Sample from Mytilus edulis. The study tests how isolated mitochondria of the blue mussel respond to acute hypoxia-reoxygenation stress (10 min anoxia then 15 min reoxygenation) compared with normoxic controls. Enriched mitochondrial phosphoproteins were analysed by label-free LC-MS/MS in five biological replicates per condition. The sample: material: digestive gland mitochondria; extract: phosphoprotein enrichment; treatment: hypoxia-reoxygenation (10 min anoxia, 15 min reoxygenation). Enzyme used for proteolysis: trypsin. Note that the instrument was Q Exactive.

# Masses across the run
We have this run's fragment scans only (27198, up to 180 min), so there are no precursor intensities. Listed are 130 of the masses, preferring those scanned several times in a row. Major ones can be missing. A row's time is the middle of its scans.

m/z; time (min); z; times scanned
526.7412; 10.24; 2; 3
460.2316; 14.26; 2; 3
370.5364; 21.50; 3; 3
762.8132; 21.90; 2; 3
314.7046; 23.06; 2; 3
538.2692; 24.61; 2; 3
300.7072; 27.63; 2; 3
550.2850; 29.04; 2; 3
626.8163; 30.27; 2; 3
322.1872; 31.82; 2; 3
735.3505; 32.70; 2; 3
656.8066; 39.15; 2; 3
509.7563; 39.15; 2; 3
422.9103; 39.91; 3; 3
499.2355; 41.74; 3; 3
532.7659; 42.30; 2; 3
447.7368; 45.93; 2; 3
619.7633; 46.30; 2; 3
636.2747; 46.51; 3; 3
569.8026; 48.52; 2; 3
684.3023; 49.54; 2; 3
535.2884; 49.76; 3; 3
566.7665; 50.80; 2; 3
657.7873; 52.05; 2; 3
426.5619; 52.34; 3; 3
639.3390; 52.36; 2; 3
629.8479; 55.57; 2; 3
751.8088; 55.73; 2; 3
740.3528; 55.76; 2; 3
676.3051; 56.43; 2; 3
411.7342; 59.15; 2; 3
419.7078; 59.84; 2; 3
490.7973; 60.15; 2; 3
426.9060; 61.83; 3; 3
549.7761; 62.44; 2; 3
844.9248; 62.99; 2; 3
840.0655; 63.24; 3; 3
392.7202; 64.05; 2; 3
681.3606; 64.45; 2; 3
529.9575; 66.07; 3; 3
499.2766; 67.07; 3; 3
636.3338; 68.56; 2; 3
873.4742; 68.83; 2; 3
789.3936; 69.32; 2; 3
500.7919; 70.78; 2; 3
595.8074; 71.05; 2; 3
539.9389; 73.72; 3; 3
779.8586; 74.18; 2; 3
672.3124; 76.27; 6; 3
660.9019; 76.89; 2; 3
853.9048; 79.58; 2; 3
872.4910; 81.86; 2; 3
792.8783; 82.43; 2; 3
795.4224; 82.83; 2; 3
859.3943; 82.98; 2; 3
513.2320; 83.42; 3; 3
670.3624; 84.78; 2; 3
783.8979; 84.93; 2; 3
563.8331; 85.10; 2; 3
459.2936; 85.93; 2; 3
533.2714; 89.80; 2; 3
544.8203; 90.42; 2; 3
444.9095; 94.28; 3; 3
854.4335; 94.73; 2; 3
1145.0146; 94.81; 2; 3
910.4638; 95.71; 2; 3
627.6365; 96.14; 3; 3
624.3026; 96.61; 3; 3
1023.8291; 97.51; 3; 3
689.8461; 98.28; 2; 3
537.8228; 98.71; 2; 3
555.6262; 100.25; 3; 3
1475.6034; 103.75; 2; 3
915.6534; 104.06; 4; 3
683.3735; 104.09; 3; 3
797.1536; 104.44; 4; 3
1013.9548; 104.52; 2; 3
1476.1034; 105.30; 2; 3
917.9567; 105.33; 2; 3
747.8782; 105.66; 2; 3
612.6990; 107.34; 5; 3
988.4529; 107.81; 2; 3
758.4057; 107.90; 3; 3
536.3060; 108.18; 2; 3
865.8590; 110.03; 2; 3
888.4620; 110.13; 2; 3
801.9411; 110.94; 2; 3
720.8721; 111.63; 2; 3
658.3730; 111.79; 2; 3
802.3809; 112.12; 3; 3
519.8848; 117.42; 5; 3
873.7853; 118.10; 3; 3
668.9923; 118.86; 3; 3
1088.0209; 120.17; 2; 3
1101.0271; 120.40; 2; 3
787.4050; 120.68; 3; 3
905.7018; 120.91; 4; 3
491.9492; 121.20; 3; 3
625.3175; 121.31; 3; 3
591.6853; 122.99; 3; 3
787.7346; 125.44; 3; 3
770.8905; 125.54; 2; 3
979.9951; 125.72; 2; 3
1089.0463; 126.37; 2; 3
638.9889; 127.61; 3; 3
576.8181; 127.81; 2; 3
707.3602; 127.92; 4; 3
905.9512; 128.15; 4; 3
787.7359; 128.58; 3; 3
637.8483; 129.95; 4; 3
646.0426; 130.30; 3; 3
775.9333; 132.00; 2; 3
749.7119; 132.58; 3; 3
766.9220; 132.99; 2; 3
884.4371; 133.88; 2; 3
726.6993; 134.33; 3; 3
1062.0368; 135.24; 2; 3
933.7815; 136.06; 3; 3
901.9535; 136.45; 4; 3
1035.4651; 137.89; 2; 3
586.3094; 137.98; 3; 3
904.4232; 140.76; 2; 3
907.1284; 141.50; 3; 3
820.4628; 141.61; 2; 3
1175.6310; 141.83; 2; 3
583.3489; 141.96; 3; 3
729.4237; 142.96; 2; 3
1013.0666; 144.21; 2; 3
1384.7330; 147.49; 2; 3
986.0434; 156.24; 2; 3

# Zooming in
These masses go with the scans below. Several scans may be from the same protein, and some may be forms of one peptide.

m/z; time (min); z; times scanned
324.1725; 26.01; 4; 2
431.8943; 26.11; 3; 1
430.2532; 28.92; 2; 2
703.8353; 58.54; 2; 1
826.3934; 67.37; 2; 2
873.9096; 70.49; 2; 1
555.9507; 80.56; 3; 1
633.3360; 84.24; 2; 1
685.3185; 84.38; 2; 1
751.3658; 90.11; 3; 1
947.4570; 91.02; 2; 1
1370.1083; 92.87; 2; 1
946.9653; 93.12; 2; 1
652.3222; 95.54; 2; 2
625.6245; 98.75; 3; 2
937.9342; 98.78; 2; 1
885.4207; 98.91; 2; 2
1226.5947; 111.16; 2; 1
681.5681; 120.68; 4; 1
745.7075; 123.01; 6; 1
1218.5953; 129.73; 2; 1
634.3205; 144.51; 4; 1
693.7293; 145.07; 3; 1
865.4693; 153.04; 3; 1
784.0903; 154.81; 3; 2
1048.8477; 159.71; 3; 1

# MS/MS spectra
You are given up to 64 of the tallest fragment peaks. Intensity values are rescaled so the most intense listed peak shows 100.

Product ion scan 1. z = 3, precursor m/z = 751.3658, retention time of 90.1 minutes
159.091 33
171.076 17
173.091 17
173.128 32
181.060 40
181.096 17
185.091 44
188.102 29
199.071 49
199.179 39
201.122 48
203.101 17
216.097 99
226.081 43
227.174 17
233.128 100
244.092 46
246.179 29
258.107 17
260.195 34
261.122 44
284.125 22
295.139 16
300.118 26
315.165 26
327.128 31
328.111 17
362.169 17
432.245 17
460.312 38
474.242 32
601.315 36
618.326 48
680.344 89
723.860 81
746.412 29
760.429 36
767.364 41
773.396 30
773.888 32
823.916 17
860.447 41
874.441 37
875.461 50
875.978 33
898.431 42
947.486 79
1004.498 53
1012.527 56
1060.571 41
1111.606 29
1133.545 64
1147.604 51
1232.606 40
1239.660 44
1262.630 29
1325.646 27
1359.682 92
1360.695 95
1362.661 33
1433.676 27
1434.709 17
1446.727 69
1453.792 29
ID: ENPYTTVSPSDISNKWGEVK picked at isotope +1
Certainty: very high, 99%
Source protein: F-actin cross-linking protein (MEDL_7186, A0A8S3Q5J1)
Peak assignments: imm(W) at 159.09, int(TV-CO) at 173.13, int(SP) at 185.09, int(TV) at 201.12, int(TT) at 203.10, a2 at 216.10, b2-H2O at 226.08, int(PY-CO) at 233.13, b2 at 244.09, y2 at 246.18, int(PY) at 261.12, int(PSD) at 300.12, int(ISN) at 315.17, int(PYT) at 362.17, y4 at 432.25, y8++ at 474.24, y5 at 618.33, y12++ at 680.34, y13++ at 723.86, y6 at 746.41, y14++ at 773.40, y15++ at 823.92, y7 at 860.45, y16++ at 874.44, y8 at 947.49, y18++ at 1004.50, y9 at 1060.57, y11 at 1262.63, y12 at 1359.68, y12 isotope at 1360.70, y13 at 1446.73

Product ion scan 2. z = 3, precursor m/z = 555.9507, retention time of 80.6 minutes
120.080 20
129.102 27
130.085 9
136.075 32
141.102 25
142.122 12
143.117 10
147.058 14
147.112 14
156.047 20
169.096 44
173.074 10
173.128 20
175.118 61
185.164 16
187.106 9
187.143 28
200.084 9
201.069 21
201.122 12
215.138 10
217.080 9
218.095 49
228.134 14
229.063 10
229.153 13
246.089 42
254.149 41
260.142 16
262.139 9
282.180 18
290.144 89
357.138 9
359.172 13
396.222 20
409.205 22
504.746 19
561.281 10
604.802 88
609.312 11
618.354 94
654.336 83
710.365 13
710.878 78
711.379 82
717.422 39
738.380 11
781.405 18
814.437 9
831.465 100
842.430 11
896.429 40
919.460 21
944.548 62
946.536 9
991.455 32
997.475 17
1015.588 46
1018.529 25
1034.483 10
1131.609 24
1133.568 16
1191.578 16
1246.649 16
ID: AC[+71.0371]LVSLGYNIRDDR
Certainty: moderate, 75%
Source protein: F-actin cross-linking protein (MEDL_7186, A0A8S3Q5J1), if the peptide is right
Peak assignments: imm(Y) at 136.08, y1 at 175.12, a2 at 218.10, b2 at 246.09, y2 at 290.14, b3 at 359.17, y8++ at 504.75, y10++ at 604.80, y11++ at 654.34, y12++ at 710.88, y12++ isotope at 711.38, y8-NH3 at 991.46, y10-NH3 at 1191.58

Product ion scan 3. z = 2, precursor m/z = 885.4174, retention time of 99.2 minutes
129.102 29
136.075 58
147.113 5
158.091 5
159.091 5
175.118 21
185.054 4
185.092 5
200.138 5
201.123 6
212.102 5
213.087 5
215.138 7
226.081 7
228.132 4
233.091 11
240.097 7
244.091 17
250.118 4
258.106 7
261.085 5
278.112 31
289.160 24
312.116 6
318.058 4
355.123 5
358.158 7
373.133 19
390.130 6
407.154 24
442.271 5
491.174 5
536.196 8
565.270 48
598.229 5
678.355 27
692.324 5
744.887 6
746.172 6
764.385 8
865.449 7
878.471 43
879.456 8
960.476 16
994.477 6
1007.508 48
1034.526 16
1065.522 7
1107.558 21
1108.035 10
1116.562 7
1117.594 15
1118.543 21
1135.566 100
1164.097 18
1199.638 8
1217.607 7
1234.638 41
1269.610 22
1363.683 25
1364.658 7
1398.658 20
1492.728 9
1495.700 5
ID: YNEEVQESLIFENR
Certainty: very high, 99%
Source protein: F-actin cross-linking protein (MEDL_7186, A0A8S3Q5J1)
Peak assignments: imm(Y) at 136.08, y1-NH3 at 158.09, y1 at 175.12, int(VQ-CO) at 200.14, int(SL) at 201.12, int(NE-H2O) at 226.08, int(VQ) at 228.13, int(QE-H2O) at 240.10, int(NE) at 244.09, a2 at 250.12, int(QE) at 258.11, b2-NH3 at 261.09, b2 at 278.11, y2 at 289.16, int(NEE-H2O) at 355.12, int(EEV) at 358.16, int(NEE) at 373.13, b3-NH3 at 390.13, b3 at 407.15, b4 at 536.20, y4 at 565.27, y5 at 678.36, y7 at 878.47, y8 at 1007.51, y9-NH3 at 1118.54, y9 at 1135.57, y10-NH3 at 1217.61, y10 at 1234.64, y11 at 1363.68, y12 at 1492.73

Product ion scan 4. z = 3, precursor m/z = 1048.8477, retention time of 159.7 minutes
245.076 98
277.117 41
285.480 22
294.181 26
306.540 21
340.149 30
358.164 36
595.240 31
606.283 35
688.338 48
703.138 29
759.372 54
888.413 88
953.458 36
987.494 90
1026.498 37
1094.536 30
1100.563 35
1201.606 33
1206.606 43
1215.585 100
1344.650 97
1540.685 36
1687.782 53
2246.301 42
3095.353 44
ID: EDLLDM[+15.9949]FIVHSIEEIQDLVEAHEQFK picked at isotope +1
Certainty: high, 90%
Source protein: F-actin cross-linking protein (MEDL_7186, A0A8S3Q5J1)
Peak assignments: b2 at 245.08, y2 at 294.18, b3-H2O at 340.15, b3 at 358.16, b10-H2O++ at 606.28, y5 at 688.34, y6 at 759.37, y7 at 888.41, y8 at 987.49, y17++ at 1026.50, y9 at 1100.56, y10 at 1215.59, b14 at 1687.78

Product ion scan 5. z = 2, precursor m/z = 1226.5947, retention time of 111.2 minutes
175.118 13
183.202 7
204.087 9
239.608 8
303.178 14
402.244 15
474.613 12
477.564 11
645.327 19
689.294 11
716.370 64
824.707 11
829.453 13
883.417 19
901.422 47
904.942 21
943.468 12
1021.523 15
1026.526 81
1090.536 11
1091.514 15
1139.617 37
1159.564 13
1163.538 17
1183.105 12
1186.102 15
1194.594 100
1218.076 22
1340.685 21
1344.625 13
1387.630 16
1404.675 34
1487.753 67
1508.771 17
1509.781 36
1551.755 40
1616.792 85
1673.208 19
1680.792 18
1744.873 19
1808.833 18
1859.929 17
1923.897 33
ID: GTLGEADKEFNSIM[+15.9949]NLANEVQR
Certainty: very high, 99%
Source protein: F-actin cross-linking protein (MEDL_7186, A0A8S3Q5J1)
Peak assignments: y1 at 175.12, y2 at 303.18, y3 at 402.24, y5 at 645.33, y6 at 716.37, y7 at 829.45, b9-H2O at 883.42, b9 at 901.42, y15++ at 904.94, y9-CH4SO at 1026.53, y9 at 1090.54, y10-CH4SO at 1139.62, parent-CH4SO++ at 1194.59, parent-NH3++ at 1218.08, y12-CH4SO at 1340.69, b13-H2O at 1344.63, y12 at 1404.68, y13-CH4SO at 1487.75, y13 at 1551.76, y14-CH4SO at 1616.79, y14 at 1680.79, y16 at 1923.90

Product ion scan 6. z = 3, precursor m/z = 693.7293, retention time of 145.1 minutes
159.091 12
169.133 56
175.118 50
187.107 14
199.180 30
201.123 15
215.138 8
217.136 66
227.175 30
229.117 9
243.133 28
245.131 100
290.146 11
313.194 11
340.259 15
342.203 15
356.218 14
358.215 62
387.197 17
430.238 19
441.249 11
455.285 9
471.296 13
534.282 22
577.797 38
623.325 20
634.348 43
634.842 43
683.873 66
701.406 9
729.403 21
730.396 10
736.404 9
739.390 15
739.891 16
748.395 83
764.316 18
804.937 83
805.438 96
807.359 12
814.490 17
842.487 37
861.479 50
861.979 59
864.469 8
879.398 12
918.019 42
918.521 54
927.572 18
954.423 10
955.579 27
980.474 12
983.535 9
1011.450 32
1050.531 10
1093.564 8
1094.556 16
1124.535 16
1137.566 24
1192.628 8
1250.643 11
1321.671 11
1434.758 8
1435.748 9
ID: LMLLLEVISGEQLPRPDR
Certainty: high, 90%
Source protein: F-actin cross-linking protein (MEDL_7186, A0A8S3Q5J1)
Peak assignments: y1 at 175.12, int(LL-CO) at 199.18, int(IS) at 201.12, int(LE-CO) at 215.14, a2 at 217.14, int(LL) at 227.18, int(EV) at 229.12, int(LE) at 243.13, b2 at 245.13, y2 at 290.15, int(LLL) at 340.26, int(LEV) at 342.20, int(LLE) at 356.22, b3 at 358.22, y3 at 387.20, y7++ at 441.25, int(LLEV) at 455.29, b4 at 471.30, y9++ at 534.28, y10++ at 577.80, y5-NH3 at 623.33, y12++ at 683.87, y6-NH3 at 736.40, y13-H2O++ at 739.39, y13-H2O++ isotope at 739.89, y13++ at 748.40, y14++ at 804.94, y14++ isotope at 805.44, y15++ at 861.48, y15++ isotope at 861.98, y7-NH3 at 864.47, y16++ at 918.02, y16++ isotope at 918.52, y17++ at 983.54, y9-NH3 at 1050.53, y10-NH3 at 1137.57, y11-NH3 at 1250.64

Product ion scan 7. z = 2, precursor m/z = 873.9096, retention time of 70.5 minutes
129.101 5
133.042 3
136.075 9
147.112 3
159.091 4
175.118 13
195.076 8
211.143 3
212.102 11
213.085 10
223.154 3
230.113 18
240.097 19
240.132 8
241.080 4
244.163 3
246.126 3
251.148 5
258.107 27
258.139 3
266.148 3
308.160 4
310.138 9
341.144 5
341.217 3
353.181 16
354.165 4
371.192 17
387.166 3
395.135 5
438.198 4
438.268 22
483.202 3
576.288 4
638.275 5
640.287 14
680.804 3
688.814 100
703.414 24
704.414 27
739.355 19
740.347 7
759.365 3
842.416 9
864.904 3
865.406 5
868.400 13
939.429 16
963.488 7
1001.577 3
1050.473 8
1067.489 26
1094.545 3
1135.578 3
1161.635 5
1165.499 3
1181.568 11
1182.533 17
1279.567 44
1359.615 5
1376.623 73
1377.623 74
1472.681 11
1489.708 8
ID: QELPPDQAEYC[+57.0215]IQR
Certainty: very high, 99%
Source protein: F-actin cross-linking protein (MEDL_7186, A0A8S3Q5J1)
Peak assignments: imm(C(cam)) at 133.04, imm(Y) at 136.08, y1 at 175.12, int(LP) at 211.14, int(PD) at 213.09, a2 at 230.11, b2-H2O at 240.10, b2-NH3 at 241.08, b2 at 258.11, int(PPD) at 310.14, int(PDQ) at 341.14, b3-H2O at 353.18, b3-NH3 at 354.17, b3 at 371.19, int(PPDQ) at 438.20, y4 at 576.29, int(PPDQAE) at 638.28, y10++ at 640.29, y11++ at 688.81, y5 at 739.36, parent-H2O++ at 864.90, parent-H2O++ isotope at 865.41, y6 at 868.40, y7 at 939.43, y8-NH3 at 1050.47, y8 at 1067.49, y9-NH3 at 1165.50, y10 at 1279.57, y11 at 1376.62, y11 isotope at 1377.62, y12-NH3 at 1472.68, y12 at 1489.71

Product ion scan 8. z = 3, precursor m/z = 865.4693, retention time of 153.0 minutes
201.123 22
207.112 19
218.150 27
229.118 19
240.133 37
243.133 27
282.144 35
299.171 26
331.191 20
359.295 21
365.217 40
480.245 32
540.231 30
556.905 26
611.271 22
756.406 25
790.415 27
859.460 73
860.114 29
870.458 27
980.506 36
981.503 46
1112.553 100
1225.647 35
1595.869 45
ID: QGLEEAEKILEKIDQLYLDFAK picked at isotope +1
Certainty: high, 90%
Source protein: F-actin cross-linking protein (MEDL_7186, A0A8S3Q5J1)
Peak assignments: y2-NH3 at 201.12, y2 at 218.15, int(ID) at 229.12, int(LE) at 243.13, b3-NH3 at 282.14, b3 at 299.17, y3 at 365.22, y4 at 480.25, b5-NH3 at 540.23, b6-NH3 at 611.27, b14-NH3++ at 790.42, parent-NH3+++ at 859.46, b9-H2O at 980.51, b9-H2O isotope at 981.50, y9 at 1112.55, y10 at 1225.65, y13 at 1595.87

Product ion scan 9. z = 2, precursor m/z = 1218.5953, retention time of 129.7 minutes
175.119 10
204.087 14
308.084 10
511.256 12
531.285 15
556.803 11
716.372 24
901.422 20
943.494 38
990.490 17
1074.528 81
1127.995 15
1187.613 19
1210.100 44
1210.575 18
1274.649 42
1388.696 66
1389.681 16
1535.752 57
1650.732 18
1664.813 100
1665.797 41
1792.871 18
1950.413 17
Relative to scan 5, this peptide measures about 16.00 Da lighter. The peaks in common include that scan's b9, y1 and y6. Shifted by that mass: scan 5's y9 to 1074.53, y12 to 1388.70, y13 to 1535.75, y14 to 1664.81.
ID: GTLGEADKEFNSIMNLANEVQR
Certainty: very high, 99%
Source protein: F-actin cross-linking protein (MEDL_7186, A0A8S3Q5J1)
Peak assignments: y1 at 175.12, b6-H2O at 511.26, y4 at 531.29, y6 at 716.37, b9 at 901.42, y8 at 943.49, y9 at 1074.53, y10 at 1187.61, parent-NH3++ at 1210.10, y11 at 1274.65, y12 at 1388.70, y13 at 1535.75, y14 at 1664.81, y15 at 1792.87

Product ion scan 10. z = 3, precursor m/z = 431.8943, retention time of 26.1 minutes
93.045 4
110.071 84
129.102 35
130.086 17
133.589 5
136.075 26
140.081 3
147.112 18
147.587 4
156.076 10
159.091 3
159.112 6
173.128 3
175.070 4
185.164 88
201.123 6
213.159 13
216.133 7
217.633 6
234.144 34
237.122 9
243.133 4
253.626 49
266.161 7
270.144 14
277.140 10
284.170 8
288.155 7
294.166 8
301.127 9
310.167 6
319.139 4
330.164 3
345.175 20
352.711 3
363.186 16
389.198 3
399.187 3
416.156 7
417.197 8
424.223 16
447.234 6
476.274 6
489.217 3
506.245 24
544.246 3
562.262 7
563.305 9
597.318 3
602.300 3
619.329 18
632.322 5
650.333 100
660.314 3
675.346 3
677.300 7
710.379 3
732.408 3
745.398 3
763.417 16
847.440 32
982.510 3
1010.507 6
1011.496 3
ID: HRPDLIDYHK
Certainty: very high, 99%
Source protein: F-actin cross-linking protein (MEDL_7186, A0A8S3Q5J1)
Peak assignments: imm(H) at 110.07, y1-H2O at 129.10, y1-NH3 at 130.09, imm(Y) at 136.08, y1 at 147.11, b2++ at 147.59, b4++ at 253.63, y2-H2O at 266.16, b2-NH3 at 277.14, y2 at 284.17, b2 at 294.17, int(YH) at 301.13, b5++ at 310.17, int(DYH) at 416.16, b7++ at 424.22, y3 at 447.23, b4-NH3 at 489.22, b4 at 506.25, y4-H2O at 544.25, y4 at 562.26, b5-NH3 at 602.30, b5 at 619.33, y5 at 675.35, b6 at 732.41, b7 at 847.44, a8 at 982.51, b8 at 1010.51
Further peaks fit a co-eluting peptide: VISSIESK (2+), giving b2 at 213.16, y2 at 234.14, y3 at 363.19, y5 at 563.31, y6 at 650.33, y7 at 763.42

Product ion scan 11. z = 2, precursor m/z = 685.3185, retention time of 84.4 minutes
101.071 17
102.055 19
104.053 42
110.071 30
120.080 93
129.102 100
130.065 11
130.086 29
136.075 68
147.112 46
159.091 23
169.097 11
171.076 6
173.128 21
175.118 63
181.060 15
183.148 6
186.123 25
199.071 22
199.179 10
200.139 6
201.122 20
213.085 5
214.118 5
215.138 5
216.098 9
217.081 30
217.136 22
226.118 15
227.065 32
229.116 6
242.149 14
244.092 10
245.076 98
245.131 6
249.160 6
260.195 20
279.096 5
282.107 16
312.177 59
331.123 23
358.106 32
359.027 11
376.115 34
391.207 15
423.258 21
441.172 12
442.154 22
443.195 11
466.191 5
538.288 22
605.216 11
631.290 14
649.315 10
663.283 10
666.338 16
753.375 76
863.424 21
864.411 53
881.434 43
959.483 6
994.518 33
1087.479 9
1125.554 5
ID: EDMLQSQDYLK
Certainty: very high, 99%
Source protein: F-actin cross-linking protein (MEDL_7186, A0A8S3Q5J1)
Peak assignments: imm(Q) at 101.07, a1 at 102.06, imm(M) at 104.05, y1-H2O at 129.10, y1-NH3 at 130.09, imm(Y) at 136.08, y1 at 147.11, int(QS) at 216.10, a2 at 217.08, int(ML-CO) at 217.14, b2-H2O at 227.07, int(LQ) at 242.15, int(QD) at 244.09, b2 at 245.08, int(ML) at 245.13, y2 at 260.20, int(DY) at 279.10, int(SQD) at 331.12, b3-H2O at 358.11, b3 at 376.12, y3 at 423.26, y4 at 538.29, y5-NH3 at 649.32, y5 at 666.34, y6 at 753.38, y7-H2O at 863.42, y7-NH3 at 864.41, y7 at 881.43, y8 at 994.52, y9 at 1125.55

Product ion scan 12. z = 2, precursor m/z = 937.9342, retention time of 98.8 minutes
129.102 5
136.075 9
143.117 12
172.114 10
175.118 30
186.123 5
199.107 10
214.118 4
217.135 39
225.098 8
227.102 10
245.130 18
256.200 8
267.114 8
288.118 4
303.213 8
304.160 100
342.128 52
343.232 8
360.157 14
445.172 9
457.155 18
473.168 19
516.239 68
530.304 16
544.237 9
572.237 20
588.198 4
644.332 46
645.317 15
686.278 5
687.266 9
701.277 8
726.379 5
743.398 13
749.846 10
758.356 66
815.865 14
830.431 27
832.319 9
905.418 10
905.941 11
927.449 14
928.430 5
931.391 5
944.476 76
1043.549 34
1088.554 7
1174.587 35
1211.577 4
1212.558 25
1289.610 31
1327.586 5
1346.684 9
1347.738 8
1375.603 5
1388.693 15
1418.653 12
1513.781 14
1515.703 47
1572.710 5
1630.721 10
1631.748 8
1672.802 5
ID: MLDPEDMVNSVKPDER
Certainty: very high, 99%
Source protein: F-actin cross-linking protein (MEDL_7186, A0A8S3Q5J1)
Peak assignments: y1 at 175.12, int(VN-CO) at 186.12, int(PE-CO) at 199.11, int(VN) at 214.12, a2 at 217.14, int(PE) at 227.10, b2 at 245.13, y2 at 304.16, int(DPE) at 342.13, b3 at 360.16, int(DPED) at 457.16, int(PEDM) at 473.17, y4 at 516.24, int(PEDMV) at 572.24, y5 at 644.33, int(PEDMVN) at 686.28, b6 at 701.28, y6-NH3 at 726.38, y6 at 743.40, y13-NH3++ at 749.85, y13++ at 758.36, y14++ at 815.87, y7 at 830.43, b7 at 832.32, y8-NH3 at 927.45, b8 at 931.39, y8 at 944.48, y9 at 1043.55, y10 at 1174.59, y11 at 1289.61, y12 at 1418.65, y13 at 1515.70, y14 at 1630.72

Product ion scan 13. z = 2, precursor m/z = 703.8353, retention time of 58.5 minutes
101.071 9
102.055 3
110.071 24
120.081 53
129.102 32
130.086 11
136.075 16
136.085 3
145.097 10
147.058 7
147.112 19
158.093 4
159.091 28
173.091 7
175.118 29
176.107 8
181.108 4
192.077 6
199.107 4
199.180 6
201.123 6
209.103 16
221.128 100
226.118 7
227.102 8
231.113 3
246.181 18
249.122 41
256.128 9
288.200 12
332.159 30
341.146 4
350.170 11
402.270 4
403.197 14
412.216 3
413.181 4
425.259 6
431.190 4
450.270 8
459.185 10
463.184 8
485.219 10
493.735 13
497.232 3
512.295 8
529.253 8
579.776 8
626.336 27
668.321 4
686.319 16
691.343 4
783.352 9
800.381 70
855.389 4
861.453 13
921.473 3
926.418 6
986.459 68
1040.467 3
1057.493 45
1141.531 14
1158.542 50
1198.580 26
ID: TFTAWC[+71.0371]NSHLR
Certainty: high, 90%
Source protein: F-actin cross-linking protein (MEDL_7186, A0A8S3Q5J1)
Peak assignments: imm(H) at 110.07, imm(F) at 120.08, int(TA-CO) at 145.10, y1-NH3 at 158.09, imm(W) at 159.09, int(TA) at 173.09, y1 at 175.12, a2 at 221.13, b2-H2O at 231.11, b2 at 249.12, y2 at 288.20, b3-H2O at 332.16, b3 at 350.17, b4-H2O at 403.20, y3 at 425.26, y7-NH3++ at 485.22, y7++ at 493.74, y4 at 512.30, y8++ at 529.25, y9++ at 579.78, y5 at 626.34, y6-NH3 at 783.35, y6 at 800.38, y7 at 986.46, y8-NH3 at 1040.47, y8 at 1057.49, y9 at 1158.54

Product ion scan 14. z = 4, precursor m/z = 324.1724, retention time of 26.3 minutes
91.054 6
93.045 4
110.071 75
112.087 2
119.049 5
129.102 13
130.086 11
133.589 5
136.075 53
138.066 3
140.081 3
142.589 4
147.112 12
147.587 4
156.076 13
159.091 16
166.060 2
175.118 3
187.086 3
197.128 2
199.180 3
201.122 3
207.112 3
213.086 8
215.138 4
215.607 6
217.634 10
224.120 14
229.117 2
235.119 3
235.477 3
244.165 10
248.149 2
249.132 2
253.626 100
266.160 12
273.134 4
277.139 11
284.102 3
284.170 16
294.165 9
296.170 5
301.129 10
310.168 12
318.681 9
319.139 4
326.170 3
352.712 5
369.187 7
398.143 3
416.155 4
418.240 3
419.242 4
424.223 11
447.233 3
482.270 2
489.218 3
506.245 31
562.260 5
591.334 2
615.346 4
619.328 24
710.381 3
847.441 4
The same neutral mass as scan 10, in a different charge state and at about the same time. The peaks in common include that scan's b5, b5++, b7, b7++, y1, y2, y3 and y4.
ID: HRPDLIDYHK
Certainty: very high, 99%
Source protein: F-actin cross-linking protein (MEDL_7186, A0A8S3Q5J1)
Peak assignments: imm(H) at 110.07, imm(R-NH3) at 112.09, y1-H2O at 129.10, y1-NH3 at 130.09, imm(Y) at 136.08, y2++ at 142.59, y1 at 147.11, b2++ at 147.59, int(DL-CO) at 201.12, b5+++ at 207.11, int(PD) at 213.09, y3-NH3++ at 215.61, y3++ at 224.12, int(DL) at 229.12, b4++ at 253.63, y2-H2O at 266.16, int(YH-CO) at 273.13, b2-NH3 at 277.14, y2 at 284.17, b2 at 294.17, int(YH) at 301.13, b5++ at 310.17, int(PDL) at 326.17, int(RPD) at 369.19, int(DYH) at 416.16, b7++ at 424.22, y3 at 447.23, int(RPDL) at 482.27, b4-NH3 at 489.22, b4 at 506.25, y4 at 562.26, a5 at 591.33, b5 at 619.33, b7 at 847.44

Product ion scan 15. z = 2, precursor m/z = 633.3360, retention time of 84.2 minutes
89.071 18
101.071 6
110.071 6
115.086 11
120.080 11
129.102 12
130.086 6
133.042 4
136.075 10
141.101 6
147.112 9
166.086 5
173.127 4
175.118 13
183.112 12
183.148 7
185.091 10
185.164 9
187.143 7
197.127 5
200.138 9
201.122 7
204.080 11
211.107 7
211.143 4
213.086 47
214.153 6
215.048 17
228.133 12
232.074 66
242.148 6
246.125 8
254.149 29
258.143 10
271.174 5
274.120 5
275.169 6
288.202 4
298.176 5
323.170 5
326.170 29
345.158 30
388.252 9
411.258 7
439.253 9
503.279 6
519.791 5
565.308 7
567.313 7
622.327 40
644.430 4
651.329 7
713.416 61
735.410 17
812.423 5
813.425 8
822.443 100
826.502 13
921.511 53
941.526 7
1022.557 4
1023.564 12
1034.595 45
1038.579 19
ID: AC[+57.0215]LVSLGYNIR
Certainty: very high, 99%
Source protein: F-actin cross-linking protein (MEDL_7186, A0A8S3Q5J1)
Peak assignments: imm(C(cam)) at 133.04, imm(Y) at 136.08, int(SL-CO) at 173.13, y1 at 175.12, int(SL-H2O) at 183.11, int(NI-CO) at 200.14, int(SL) at 201.12, a2 at 204.08, int(NI) at 228.13, b2 at 232.07, int(C[+57.0215]L-CO) at 246.13, int(SLG) at 258.14, y2-NH3 at 271.17, int(C[+57.0215]L) at 274.12, y2 at 288.20, b3 at 345.16, y4 at 565.31, y5 at 622.33, y6 at 735.41, y7 at 822.44, y8 at 921.51, y9 at 1034.60

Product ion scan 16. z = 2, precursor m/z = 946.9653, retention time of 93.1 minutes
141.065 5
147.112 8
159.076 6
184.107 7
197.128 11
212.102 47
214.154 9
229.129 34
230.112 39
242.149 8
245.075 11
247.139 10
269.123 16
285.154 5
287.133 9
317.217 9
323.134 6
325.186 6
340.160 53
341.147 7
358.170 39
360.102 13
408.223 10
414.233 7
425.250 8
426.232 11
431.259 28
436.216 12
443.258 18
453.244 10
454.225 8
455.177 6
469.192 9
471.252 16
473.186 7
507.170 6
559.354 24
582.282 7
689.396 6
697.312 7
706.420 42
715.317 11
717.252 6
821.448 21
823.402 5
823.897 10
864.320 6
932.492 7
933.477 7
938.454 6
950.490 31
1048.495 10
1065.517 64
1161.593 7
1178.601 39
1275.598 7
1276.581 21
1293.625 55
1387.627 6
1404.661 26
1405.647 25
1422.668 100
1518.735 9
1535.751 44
ID: AGTQIEDIDEDFKNGLK
Certainty: very high, 99%
Source protein: F-actin cross-linking protein (MEDL_7186, A0A8S3Q5J1)
Peak assignments: int(GT-H2O) at 141.07, y1 at 147.11, int(GT) at 159.08, b3-H2O at 212.10, int(QI-CO) at 214.15, b3 at 230.11, int(QI) at 242.15, int(ED) at 245.08, int(GTQ-H2O) at 269.12, int(NGL) at 285.15, int(GTQ) at 287.13, y3 at 317.22, b4-H2O at 340.16, b4-NH3 at 341.15, b4 at 358.17, int(DED) at 360.10, y4-NH3 at 414.23, y4 at 431.26, a5 at 443.26, b5-H2O at 453.24, b5-NH3 at 454.23, b5 at 471.25, int(EDID) at 473.19, int(DEDF) at 507.17, y5 at 559.35, b6-H2O at 582.28, y6-NH3 at 689.40, b7-H2O at 697.31, y6 at 706.42, b7 at 715.32, y7 at 821.45, y14-H2O++ at 823.40, y14-NH3++ at 823.90, parent-NH3++ at 938.45, y8 at 950.49, y9-NH3 at 1048.50, y9 at 1065.52, y10 at 1178.60, y11 at 1293.63, y12-H2O at 1404.66, y12-NH3 at 1405.65, y12 at 1422.67, y13-NH3 at 1518.74, y13 at 1535.75

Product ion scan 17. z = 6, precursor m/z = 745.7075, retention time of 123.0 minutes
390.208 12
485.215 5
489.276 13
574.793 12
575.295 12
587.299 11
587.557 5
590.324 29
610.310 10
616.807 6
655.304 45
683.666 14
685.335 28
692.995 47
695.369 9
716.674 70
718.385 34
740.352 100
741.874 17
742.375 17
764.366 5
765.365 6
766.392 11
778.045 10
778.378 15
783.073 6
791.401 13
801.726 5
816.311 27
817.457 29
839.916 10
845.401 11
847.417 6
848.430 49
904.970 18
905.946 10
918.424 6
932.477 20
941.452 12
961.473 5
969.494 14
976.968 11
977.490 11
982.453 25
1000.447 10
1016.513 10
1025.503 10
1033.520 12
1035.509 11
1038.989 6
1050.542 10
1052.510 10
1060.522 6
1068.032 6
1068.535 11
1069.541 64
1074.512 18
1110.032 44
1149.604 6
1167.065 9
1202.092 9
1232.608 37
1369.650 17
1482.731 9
ID: HEAFESDLAAHQDRVEQIAAIAQELNVLHYHDVQTVNTR picked at isotope +1
Certainty: very high, 98%
Source protein: F-actin cross-linking protein (MEDL_7186, A0A8S3Q5J1)
Peak assignments: y3 at 390.21, b4 at 485.22, y4 at 489.28, y5 at 590.32, y10++ at 616.81, b17+++ at 655.30, y11++ at 685.34, b18+++ at 693.00, b19+++ at 716.67, y6 at 718.39, b20+++ at 740.35, y12++ at 741.87, y12++ isotope at 742.38, b21+++ at 778.05, b21+++ isotope at 778.38, y13++ at 791.40, b22+++ at 801.73, b7 at 816.31, y7 at 817.46, y14-NH3++ at 839.92, y14++ at 848.43, y15++ at 904.97, b16++ at 918.42, y8 at 932.48, y16++ at 969.49, b17++ at 982.45, b9 at 1000.45, y17++ at 1033.52, b18++ at 1038.99, y9-NH3 at 1052.51, y18-NH3++ at 1060.52, y9 at 1069.54, b19++ at 1074.51, b20++ at 1110.03, b22++ at 1202.09, y10 at 1232.61, y11 at 1369.65, y12 at 1482.73

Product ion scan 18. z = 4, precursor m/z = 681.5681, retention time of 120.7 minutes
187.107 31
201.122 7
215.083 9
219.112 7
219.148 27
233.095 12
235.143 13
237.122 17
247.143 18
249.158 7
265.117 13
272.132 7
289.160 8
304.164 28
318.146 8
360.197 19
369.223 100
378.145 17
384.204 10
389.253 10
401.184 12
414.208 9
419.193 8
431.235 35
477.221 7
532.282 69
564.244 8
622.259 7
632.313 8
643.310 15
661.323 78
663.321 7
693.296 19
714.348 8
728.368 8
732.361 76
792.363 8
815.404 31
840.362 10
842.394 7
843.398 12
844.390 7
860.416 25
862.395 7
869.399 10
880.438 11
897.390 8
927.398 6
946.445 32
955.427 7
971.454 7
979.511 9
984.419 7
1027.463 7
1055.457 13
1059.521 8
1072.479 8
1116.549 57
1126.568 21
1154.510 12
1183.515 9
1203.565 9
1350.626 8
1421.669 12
ID: SVMTYVSAYYHAFSGAQQAETAANR
Certainty: very high, 99%
Source protein: F-actin cross-linking protein (MEDL_7186, A0A8S3Q5J1)
Peak assignments: b2 at 187.11, int(MT-H2O) at 215.08, int(AF) at 219.11, int(MT) at 233.10, int(TY-CO) at 237.12, int(TY) at 265.12, y2-NH3 at 272.13, y2 at 289.16, b3 at 318.15, y3 at 360.20, b4-H2O at 401.18, y4-NH3 at 414.21, b4 at 419.19, y4 at 431.24, y5 at 532.28, b5-H2O at 564.24, y6-H2O at 643.31, y6 at 661.32, y7-H2O at 714.35, y7 at 732.36, y8-NH3 at 843.40, y8 at 860.42, y9-NH3 at 971.45, y10 at 1059.52, y12 at 1203.57, y13 at 1350.63, y14 at 1421.67
Further peaks fit a co-eluting peptide: FVGLMSMIDPPR (2+), giving b2 at 247.14, b3 at 304.16, y3 at 369.22, y6 at 728.37, y7 at 815.40, y8 at 946.45, y10 at 1116.55

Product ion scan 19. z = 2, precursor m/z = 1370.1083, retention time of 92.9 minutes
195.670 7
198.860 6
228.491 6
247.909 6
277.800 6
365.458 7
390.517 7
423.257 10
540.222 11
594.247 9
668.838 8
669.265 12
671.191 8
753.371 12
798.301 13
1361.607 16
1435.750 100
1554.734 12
ID: C[+57.0215]EIHEEWAEGKEDMLQSQDYLK picked at isotope +1
Certainty: high, 90%
Source protein: F-actin cross-linking protein (MEDL_7186, A0A8S3Q5J1)
Peak assignments: y3 at 423.26, b4 at 540.22, b5 at 669.27, y6 at 753.37, b6 at 798.30, y13 at 1554.73

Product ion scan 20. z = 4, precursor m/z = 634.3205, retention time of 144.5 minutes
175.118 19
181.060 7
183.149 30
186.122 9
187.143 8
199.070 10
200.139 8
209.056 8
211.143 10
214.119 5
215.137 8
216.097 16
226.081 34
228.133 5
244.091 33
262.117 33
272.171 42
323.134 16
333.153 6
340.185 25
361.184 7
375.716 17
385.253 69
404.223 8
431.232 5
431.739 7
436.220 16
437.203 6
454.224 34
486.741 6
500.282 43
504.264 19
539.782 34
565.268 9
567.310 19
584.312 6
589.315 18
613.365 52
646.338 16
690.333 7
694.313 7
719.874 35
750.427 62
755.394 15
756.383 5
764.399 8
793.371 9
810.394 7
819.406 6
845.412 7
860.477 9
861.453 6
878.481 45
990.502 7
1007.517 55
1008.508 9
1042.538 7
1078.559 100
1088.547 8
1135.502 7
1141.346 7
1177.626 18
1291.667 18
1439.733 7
ID: ENPLENLNTAFNVAEQHLDIPR
Certainty: very high, 99%
Source protein: F-actin cross-linking protein (MEDL_7186, A0A8S3Q5J1)
Peak assignments: y1 at 175.12, int(PL-CO) at 183.15, int(NV-CO) at 186.12, int(NL-CO) at 200.14, int(PL) at 211.14, int(NV) at 214.12, a2 at 216.10, b2-H2O at 226.08, int(NL) at 228.13, b2 at 244.09, int(FN) at 262.12, y2 at 272.17, b3-H2O at 323.13, int(AFN) at 333.15, int(PLE) at 340.19, int(FNV) at 361.18, y6++ at 375.72, y3 at 385.25, y11+++ at 431.23, b4-H2O at 436.22, b4-NH3 at 437.20, b4 at 454.22, y4 at 500.28, y8++ at 504.26, y9++ at 539.78, b5-H2O at 565.27, int(PLENL) at 567.31, y10++ at 589.32, y5 at 613.37, y11++ at 646.34, y12++ at 719.87, y6 at 750.43, y13++ at 755.39, y20+++ at 764.40, b7-NH3 at 793.37, b7 at 810.39, y7-H2O at 860.48, y7-NH3 at 861.45, y7 at 878.48, y8-NH3 at 990.50, y8 at 1007.52, y9 at 1078.56, y19-H2O++ at 1088.55, y10 at 1177.63, y11 at 1291.67

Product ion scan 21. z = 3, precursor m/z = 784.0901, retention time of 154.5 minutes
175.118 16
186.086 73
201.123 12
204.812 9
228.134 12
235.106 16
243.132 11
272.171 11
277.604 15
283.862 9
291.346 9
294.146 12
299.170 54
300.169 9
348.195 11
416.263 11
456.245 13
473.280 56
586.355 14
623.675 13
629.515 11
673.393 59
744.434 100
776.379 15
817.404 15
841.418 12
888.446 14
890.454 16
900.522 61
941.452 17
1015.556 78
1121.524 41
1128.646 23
ID: ANIVGPWIENQLDGVASIGVAAR
Certainty: high, 90%
Source protein: F-actin cross-linking protein (MEDL_7186, A0A8S3Q5J1)
Peak assignments: y1 at 175.12, b2 at 186.09, int(SI) at 201.12, int(NI) at 228.13, int(IE) at 243.13, b3 at 299.17, y3-NH3 at 300.17, y4 at 416.26, y5 at 473.28, y7 at 673.39, y8 at 744.43, y10 at 900.52, y11 at 1015.56, y12 at 1128.65

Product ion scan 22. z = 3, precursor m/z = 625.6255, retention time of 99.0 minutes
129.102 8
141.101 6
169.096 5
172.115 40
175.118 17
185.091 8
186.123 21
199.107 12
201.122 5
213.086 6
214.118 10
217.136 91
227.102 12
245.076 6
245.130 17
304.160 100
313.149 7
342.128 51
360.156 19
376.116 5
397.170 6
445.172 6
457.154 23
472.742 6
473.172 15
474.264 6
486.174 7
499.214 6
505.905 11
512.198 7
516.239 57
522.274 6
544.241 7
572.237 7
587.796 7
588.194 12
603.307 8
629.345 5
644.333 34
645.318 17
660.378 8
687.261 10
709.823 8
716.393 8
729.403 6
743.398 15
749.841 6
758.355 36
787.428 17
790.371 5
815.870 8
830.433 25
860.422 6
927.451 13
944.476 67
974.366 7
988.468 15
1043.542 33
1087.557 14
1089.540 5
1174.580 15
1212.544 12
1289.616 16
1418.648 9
Same neutral mass as scan 12, in a different charge state and at about the same time. The peaks in common include that scan's y7, y8, y9, y10, y11, y12, y13++ and y14++.
ID: MLDPEDMVNSVKPDER
Certainty: very high, 99%
Source protein: F-actin cross-linking protein (MEDL_7186, A0A8S3Q5J1)
Peak assignments: y1 at 175.12, int(DP-CO) at 185.09, int(VN-CO) at 186.12, int(PE-CO) at 199.11, int(DP) at 213.09, int(VN) at 214.12, a2 at 217.14, int(PE) at 227.10, int(ED) at 245.08, b2 at 245.13, y2 at 304.16, int(DPE) at 342.13, b3 at 360.16, int(EDM) at 376.12, int(DPED) at 457.15, y8++ at 472.74, y4-NH3 at 499.21, y13+++ at 505.91, y4 at 516.24, y9++ at 522.27, int(PEDMV) at 572.24, y10++ at 587.80, y5 at 644.33, y12++ at 709.82, y6 at 743.40, y13-NH3++ at 749.84, y13++ at 758.36, y14++ at 815.87, y7 at 830.43, y8-NH3 at 927.45, y8 at 944.48, y9 at 1043.54, y10 at 1174.58, y11 at 1289.62, y12 at 1418.65

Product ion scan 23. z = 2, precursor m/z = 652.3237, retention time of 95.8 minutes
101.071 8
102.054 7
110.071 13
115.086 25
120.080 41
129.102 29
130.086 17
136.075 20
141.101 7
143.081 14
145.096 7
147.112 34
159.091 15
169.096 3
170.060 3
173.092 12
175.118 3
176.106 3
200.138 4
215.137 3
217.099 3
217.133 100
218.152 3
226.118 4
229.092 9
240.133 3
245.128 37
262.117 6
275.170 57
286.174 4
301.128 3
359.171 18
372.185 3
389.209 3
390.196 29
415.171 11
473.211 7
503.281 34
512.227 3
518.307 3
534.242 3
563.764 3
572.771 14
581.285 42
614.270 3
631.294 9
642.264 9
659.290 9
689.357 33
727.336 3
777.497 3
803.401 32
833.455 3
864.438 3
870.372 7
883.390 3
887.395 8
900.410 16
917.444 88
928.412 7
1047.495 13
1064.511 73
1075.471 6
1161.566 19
ID: AAPFNNWLDGAK
Certainty: very high, 99%
Source protein: F-actin cross-linking protein (MEDL_7186, A0A8S3Q5J1)
Peak assignments: a2 at 115.09, imm(F) at 120.08, y1-H2O at 129.10, y1-NH3 at 130.09, int(AP-CO) at 141.10, b2 at 143.08, y1 at 147.11, imm(W) at 159.09, int(AP) at 169.10, y2-H2O at 200.14, int(PF-CO) at 217.13, y2 at 218.15, int(NN) at 229.09, b3 at 240.13, int(PF) at 245.13, int(FN) at 262.12, y3 at 275.17, int(NW) at 301.13, int(PFN) at 359.17, y4-H2O at 372.19, y4 at 390.20, int(NNW) at 415.17, int(PFNN) at 473.21, y5 at 503.28, y10-NH3++ at 572.77, y10++ at 581.29, int(PFNNW) at 659.29, y6 at 689.36, y7 at 803.40, y8-NH3 at 900.41, y8 at 917.44, y9-NH3 at 1047.50, y9 at 1064.51, y10 at 1161.57

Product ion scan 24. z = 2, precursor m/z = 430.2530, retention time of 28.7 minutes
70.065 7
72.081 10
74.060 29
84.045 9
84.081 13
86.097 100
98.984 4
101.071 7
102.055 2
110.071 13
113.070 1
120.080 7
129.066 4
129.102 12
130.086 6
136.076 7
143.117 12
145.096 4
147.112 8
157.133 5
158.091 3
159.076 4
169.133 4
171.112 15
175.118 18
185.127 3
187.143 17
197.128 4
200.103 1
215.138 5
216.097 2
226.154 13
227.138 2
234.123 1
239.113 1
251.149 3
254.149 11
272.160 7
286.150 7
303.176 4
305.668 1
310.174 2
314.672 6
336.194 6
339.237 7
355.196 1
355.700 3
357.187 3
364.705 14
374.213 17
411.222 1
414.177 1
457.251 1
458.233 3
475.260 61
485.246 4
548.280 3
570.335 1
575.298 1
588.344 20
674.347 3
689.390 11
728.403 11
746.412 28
ID: LGTLTAQR
Certainty: very high, 99%
Source protein: F-actin cross-linking protein (MEDL_7186, A0A8S3Q5J1)
Peak assignments: imm(T) at 74.06, imm(Q-NH3) at 84.05, imm(L/I) at 86.10, imm(Q) at 101.07, a2 at 143.12, y1-NH3 at 158.09, int(GT) at 159.08, b2 at 171.11, y1 at 175.12, int(TL-CO) at 187.14, int(TL-H2O) at 197.13, int(AQ) at 200.10, int(TL) at 215.14, b3-H2O at 254.15, b3 at 272.16, y2-NH3 at 286.15, y2 at 303.18, y6-H2O++ at 336.19, y3-NH3 at 357.19, y7-H2O++ at 364.71, y3 at 374.21, y4-H2O at 457.25, y4-NH3 at 458.23, y4 at 475.26, y5-H2O at 570.34, y5 at 588.34, y6 at 689.39, y7-H2O at 728.40, y7 at 746.41

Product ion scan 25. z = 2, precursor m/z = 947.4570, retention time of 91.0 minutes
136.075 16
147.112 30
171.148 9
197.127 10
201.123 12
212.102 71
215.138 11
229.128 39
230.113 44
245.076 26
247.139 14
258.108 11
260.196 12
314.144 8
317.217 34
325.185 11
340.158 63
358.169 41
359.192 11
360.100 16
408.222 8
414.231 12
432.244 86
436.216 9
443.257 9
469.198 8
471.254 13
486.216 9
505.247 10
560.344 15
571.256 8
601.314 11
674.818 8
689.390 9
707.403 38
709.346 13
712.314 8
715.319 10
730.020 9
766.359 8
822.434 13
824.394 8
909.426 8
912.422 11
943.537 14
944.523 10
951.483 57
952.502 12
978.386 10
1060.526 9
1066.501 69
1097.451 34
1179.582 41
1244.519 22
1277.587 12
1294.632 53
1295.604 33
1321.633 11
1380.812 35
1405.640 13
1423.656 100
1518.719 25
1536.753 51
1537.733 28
Compared with scan 16, this peptide measures about 0.98 Da heavier. Shared peaks include scan 16's b3, b4, b5, b7, y1 and y3. Moved by the same mass: scan 16's y4 to 432.24, y5 to 560.34, y6 to 707.40, y7 to 822.43, y8 to 951.48.
ID: AGTQIEDIDEDFKN[+0.9840]GLK
Certainty: very high, 99%
Source protein: F-actin cross-linking protein (MEDL_7186, A0A8S3Q5J1)
Peak assignments: y1 at 147.11, b3-H2O at 212.10, b3 at 230.11, int(ED) at 245.08, y2 at 260.20, y3 at 317.22, b4-H2O at 340.16, b4 at 358.17, int(DED) at 360.10, y4-H2O at 414.23, y4 at 432.24, a5 at 443.26, b5 at 471.25, int(QIED) at 486.22, y5 at 560.34, y6 at 707.40, b7 at 715.32, y7 at 822.43, y14-NH3++ at 824.39, y8 at 951.48, y9 at 1066.50, y10 at 1179.58, y11-NH3 at 1277.59, y11 at 1294.63, y12-H2O at 1405.64, y12 at 1423.66, y13-H2O at 1518.72, y13 at 1536.75

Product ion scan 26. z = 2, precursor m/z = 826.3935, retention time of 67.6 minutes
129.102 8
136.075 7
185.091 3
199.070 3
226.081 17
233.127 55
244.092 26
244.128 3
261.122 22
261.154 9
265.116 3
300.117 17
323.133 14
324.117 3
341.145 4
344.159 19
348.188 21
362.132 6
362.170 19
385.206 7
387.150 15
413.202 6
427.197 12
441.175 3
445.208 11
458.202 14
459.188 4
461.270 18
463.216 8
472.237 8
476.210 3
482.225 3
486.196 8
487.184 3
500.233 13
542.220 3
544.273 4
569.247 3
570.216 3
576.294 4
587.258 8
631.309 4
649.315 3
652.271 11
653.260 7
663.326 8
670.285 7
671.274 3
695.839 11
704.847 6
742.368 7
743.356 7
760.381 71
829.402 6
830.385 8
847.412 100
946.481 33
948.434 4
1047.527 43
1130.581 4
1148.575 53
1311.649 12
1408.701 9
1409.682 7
ID: ENPYTTVSPSDISNK
Certainty: very high, 99%
Source protein: F-actin cross-linking protein (MEDL_7186, A0A8S3Q5J1)
Peak assignments: y1-H2O at 129.10, imm(Y) at 136.08, int(SP) at 185.09, b2-H2O at 226.08, int(PY-CO) at 233.13, b2 at 244.09, y2-NH3 at 244.13, int(PY) at 261.12, y2 at 261.15, int(YT) at 265.12, int(PSD) at 300.12, b3-H2O at 323.13, b3-NH3 at 324.12, b3 at 341.15, int(PYT-H2O) at 344.16, y3 at 348.19, int(PYT) at 362.17, int(TVSP) at 385.21, int(SPSD) at 387.15, int(PSDI) at 413.20, y4 at 461.27, int(PYTT) at 463.22, int(NPYT) at 476.21, b4-H2O at 486.20, b4-NH3 at 487.18, int(PSDIS) at 500.23, y5 at 576.29, int(PYTTVS) at 649.32, y6 at 663.33, y13-H2O++ at 695.84, y13++ at 704.85, y7-H2O at 742.37, y7-NH3 at 743.36, y7 at 760.38, y8-H2O at 829.40, y8-NH3 at 830.39, y8 at 847.41, y9 at 946.48, y10 at 1047.53, y11-H2O at 1130.58, y11 at 1148.58, y12 at 1311.65, y13 at 1408.70

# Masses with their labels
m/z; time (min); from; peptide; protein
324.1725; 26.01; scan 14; HRPDLIDYHK; F-actin cross-linking protein (A0A8S3Q5J1)
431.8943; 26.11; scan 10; HRPDLIDYHK; F-actin cross-linking protein (A0A8S3Q5J1)
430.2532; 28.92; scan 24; LGTLTAQR; F-actin cross-linking protein (A0A8S3Q5J1)
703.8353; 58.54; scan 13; TFTAWC[+71.0371]NSHLR; F-actin cross-linking protein (A0A8S3Q5J1)
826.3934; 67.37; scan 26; ENPYTTVSPSDISNK; F-actin cross-linking protein (A0A8S3Q5J1)
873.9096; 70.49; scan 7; QELPPDQAEYC[+57.0215]IQR; F-actin cross-linking protein (A0A8S3Q5J1)
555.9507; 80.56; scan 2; AC[+71.0371]LVSLGYNIRDDR (uncertain); F-actin cross-linking protein (A0A8S3Q5J1), if the peptide is right
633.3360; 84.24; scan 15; AC[+57.0215]LVSLGYNIR; F-actin cross-linking protein (A0A8S3Q5J1)
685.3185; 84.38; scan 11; EDMLQSQDYLK; F-actin cross-linking protein (A0A8S3Q5J1)
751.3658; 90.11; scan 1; ENPYTTVSPSDISNKWGEVK picked at isotope +1; F-actin cross-linking protein (A0A8S3Q5J1)
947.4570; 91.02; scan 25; AGTQIEDIDEDFKN[+0.9840]GLK; F-actin cross-linking protein (A0A8S3Q5J1)
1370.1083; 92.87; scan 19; C[+57.0215]EIHEEWAEGKEDMLQSQDYLK picked at isotope +1; F-actin cross-linking protein (A0A8S3Q5J1)
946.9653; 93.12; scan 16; AGTQIEDIDEDFKNGLK; F-actin cross-linking protein (A0A8S3Q5J1)
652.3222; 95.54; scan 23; AAPFNNWLDGAK; F-actin cross-linking protein (A0A8S3Q5J1)
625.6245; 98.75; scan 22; MLDPEDMVNSVKPDER; F-actin cross-linking protein (A0A8S3Q5J1)
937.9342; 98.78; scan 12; MLDPEDMVNSVKPDER; F-actin cross-linking protein (A0A8S3Q5J1)
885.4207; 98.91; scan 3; YNEEVQESLIFENR; F-actin cross-linking protein (A0A8S3Q5J1)
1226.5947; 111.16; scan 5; GTLGEADKEFNSIM[+15.9949]NLANEVQR; F-actin cross-linking protein (A0A8S3Q5J1)
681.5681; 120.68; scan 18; SVMTYVSAYYHAFSGAQQAETAANR; F-actin cross-linking protein (A0A8S3Q5J1)
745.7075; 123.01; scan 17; HEAFESDLAAHQDRVEQIAAIAQELNVLHYHDVQTVNTR picked at isotope +1; F-actin cross-linking protein (A0A8S3Q5J1)
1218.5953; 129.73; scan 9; GTLGEADKEFNSIMNLANEVQR; F-actin cross-linking protein (A0A8S3Q5J1)
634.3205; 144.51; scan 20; ENPLENLNTAFNVAEQHLDIPR; F-actin cross-linking protein (A0A8S3Q5J1)
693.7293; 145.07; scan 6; LMLLLEVISGEQLPRPDR; F-actin cross-linking protein (A0A8S3Q5J1)
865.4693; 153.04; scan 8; QGLEEAEKILEKIDQLYLDFAK picked at isotope +1; F-actin cross-linking protein (A0A8S3Q5J1)
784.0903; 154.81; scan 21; ANIVGPWIENQLDGVASIGVAAR; F-actin cross-linking protein (A0A8S3Q5J1)
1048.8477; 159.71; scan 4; EDLLDM[+15.9949]FIVHSIEEIQDLVEAHEQFK picked at isotope +1; F-actin cross-linking protein (A0A8S3Q5J1)

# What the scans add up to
- Scans 1, 3, 4, 5, 6, 7, 8, 9, 10, 11, 12, 13, 14, 15, 16, 17, 18, 19, 20, 21, 22, 23, 24, 25 and 26: 21 peptides of F-actin cross-linking protein (MEDL_7186, A0A8S3Q5J1). These scans cover residues 33-43, 45-79, 183-192, 196-258, 400-421, 434-472, 483-490, 492-513, 515-574, 585-604, 635-657, 687-700, 769-779 and 846-859 of its 888 residues. Scan 2 may belong here too.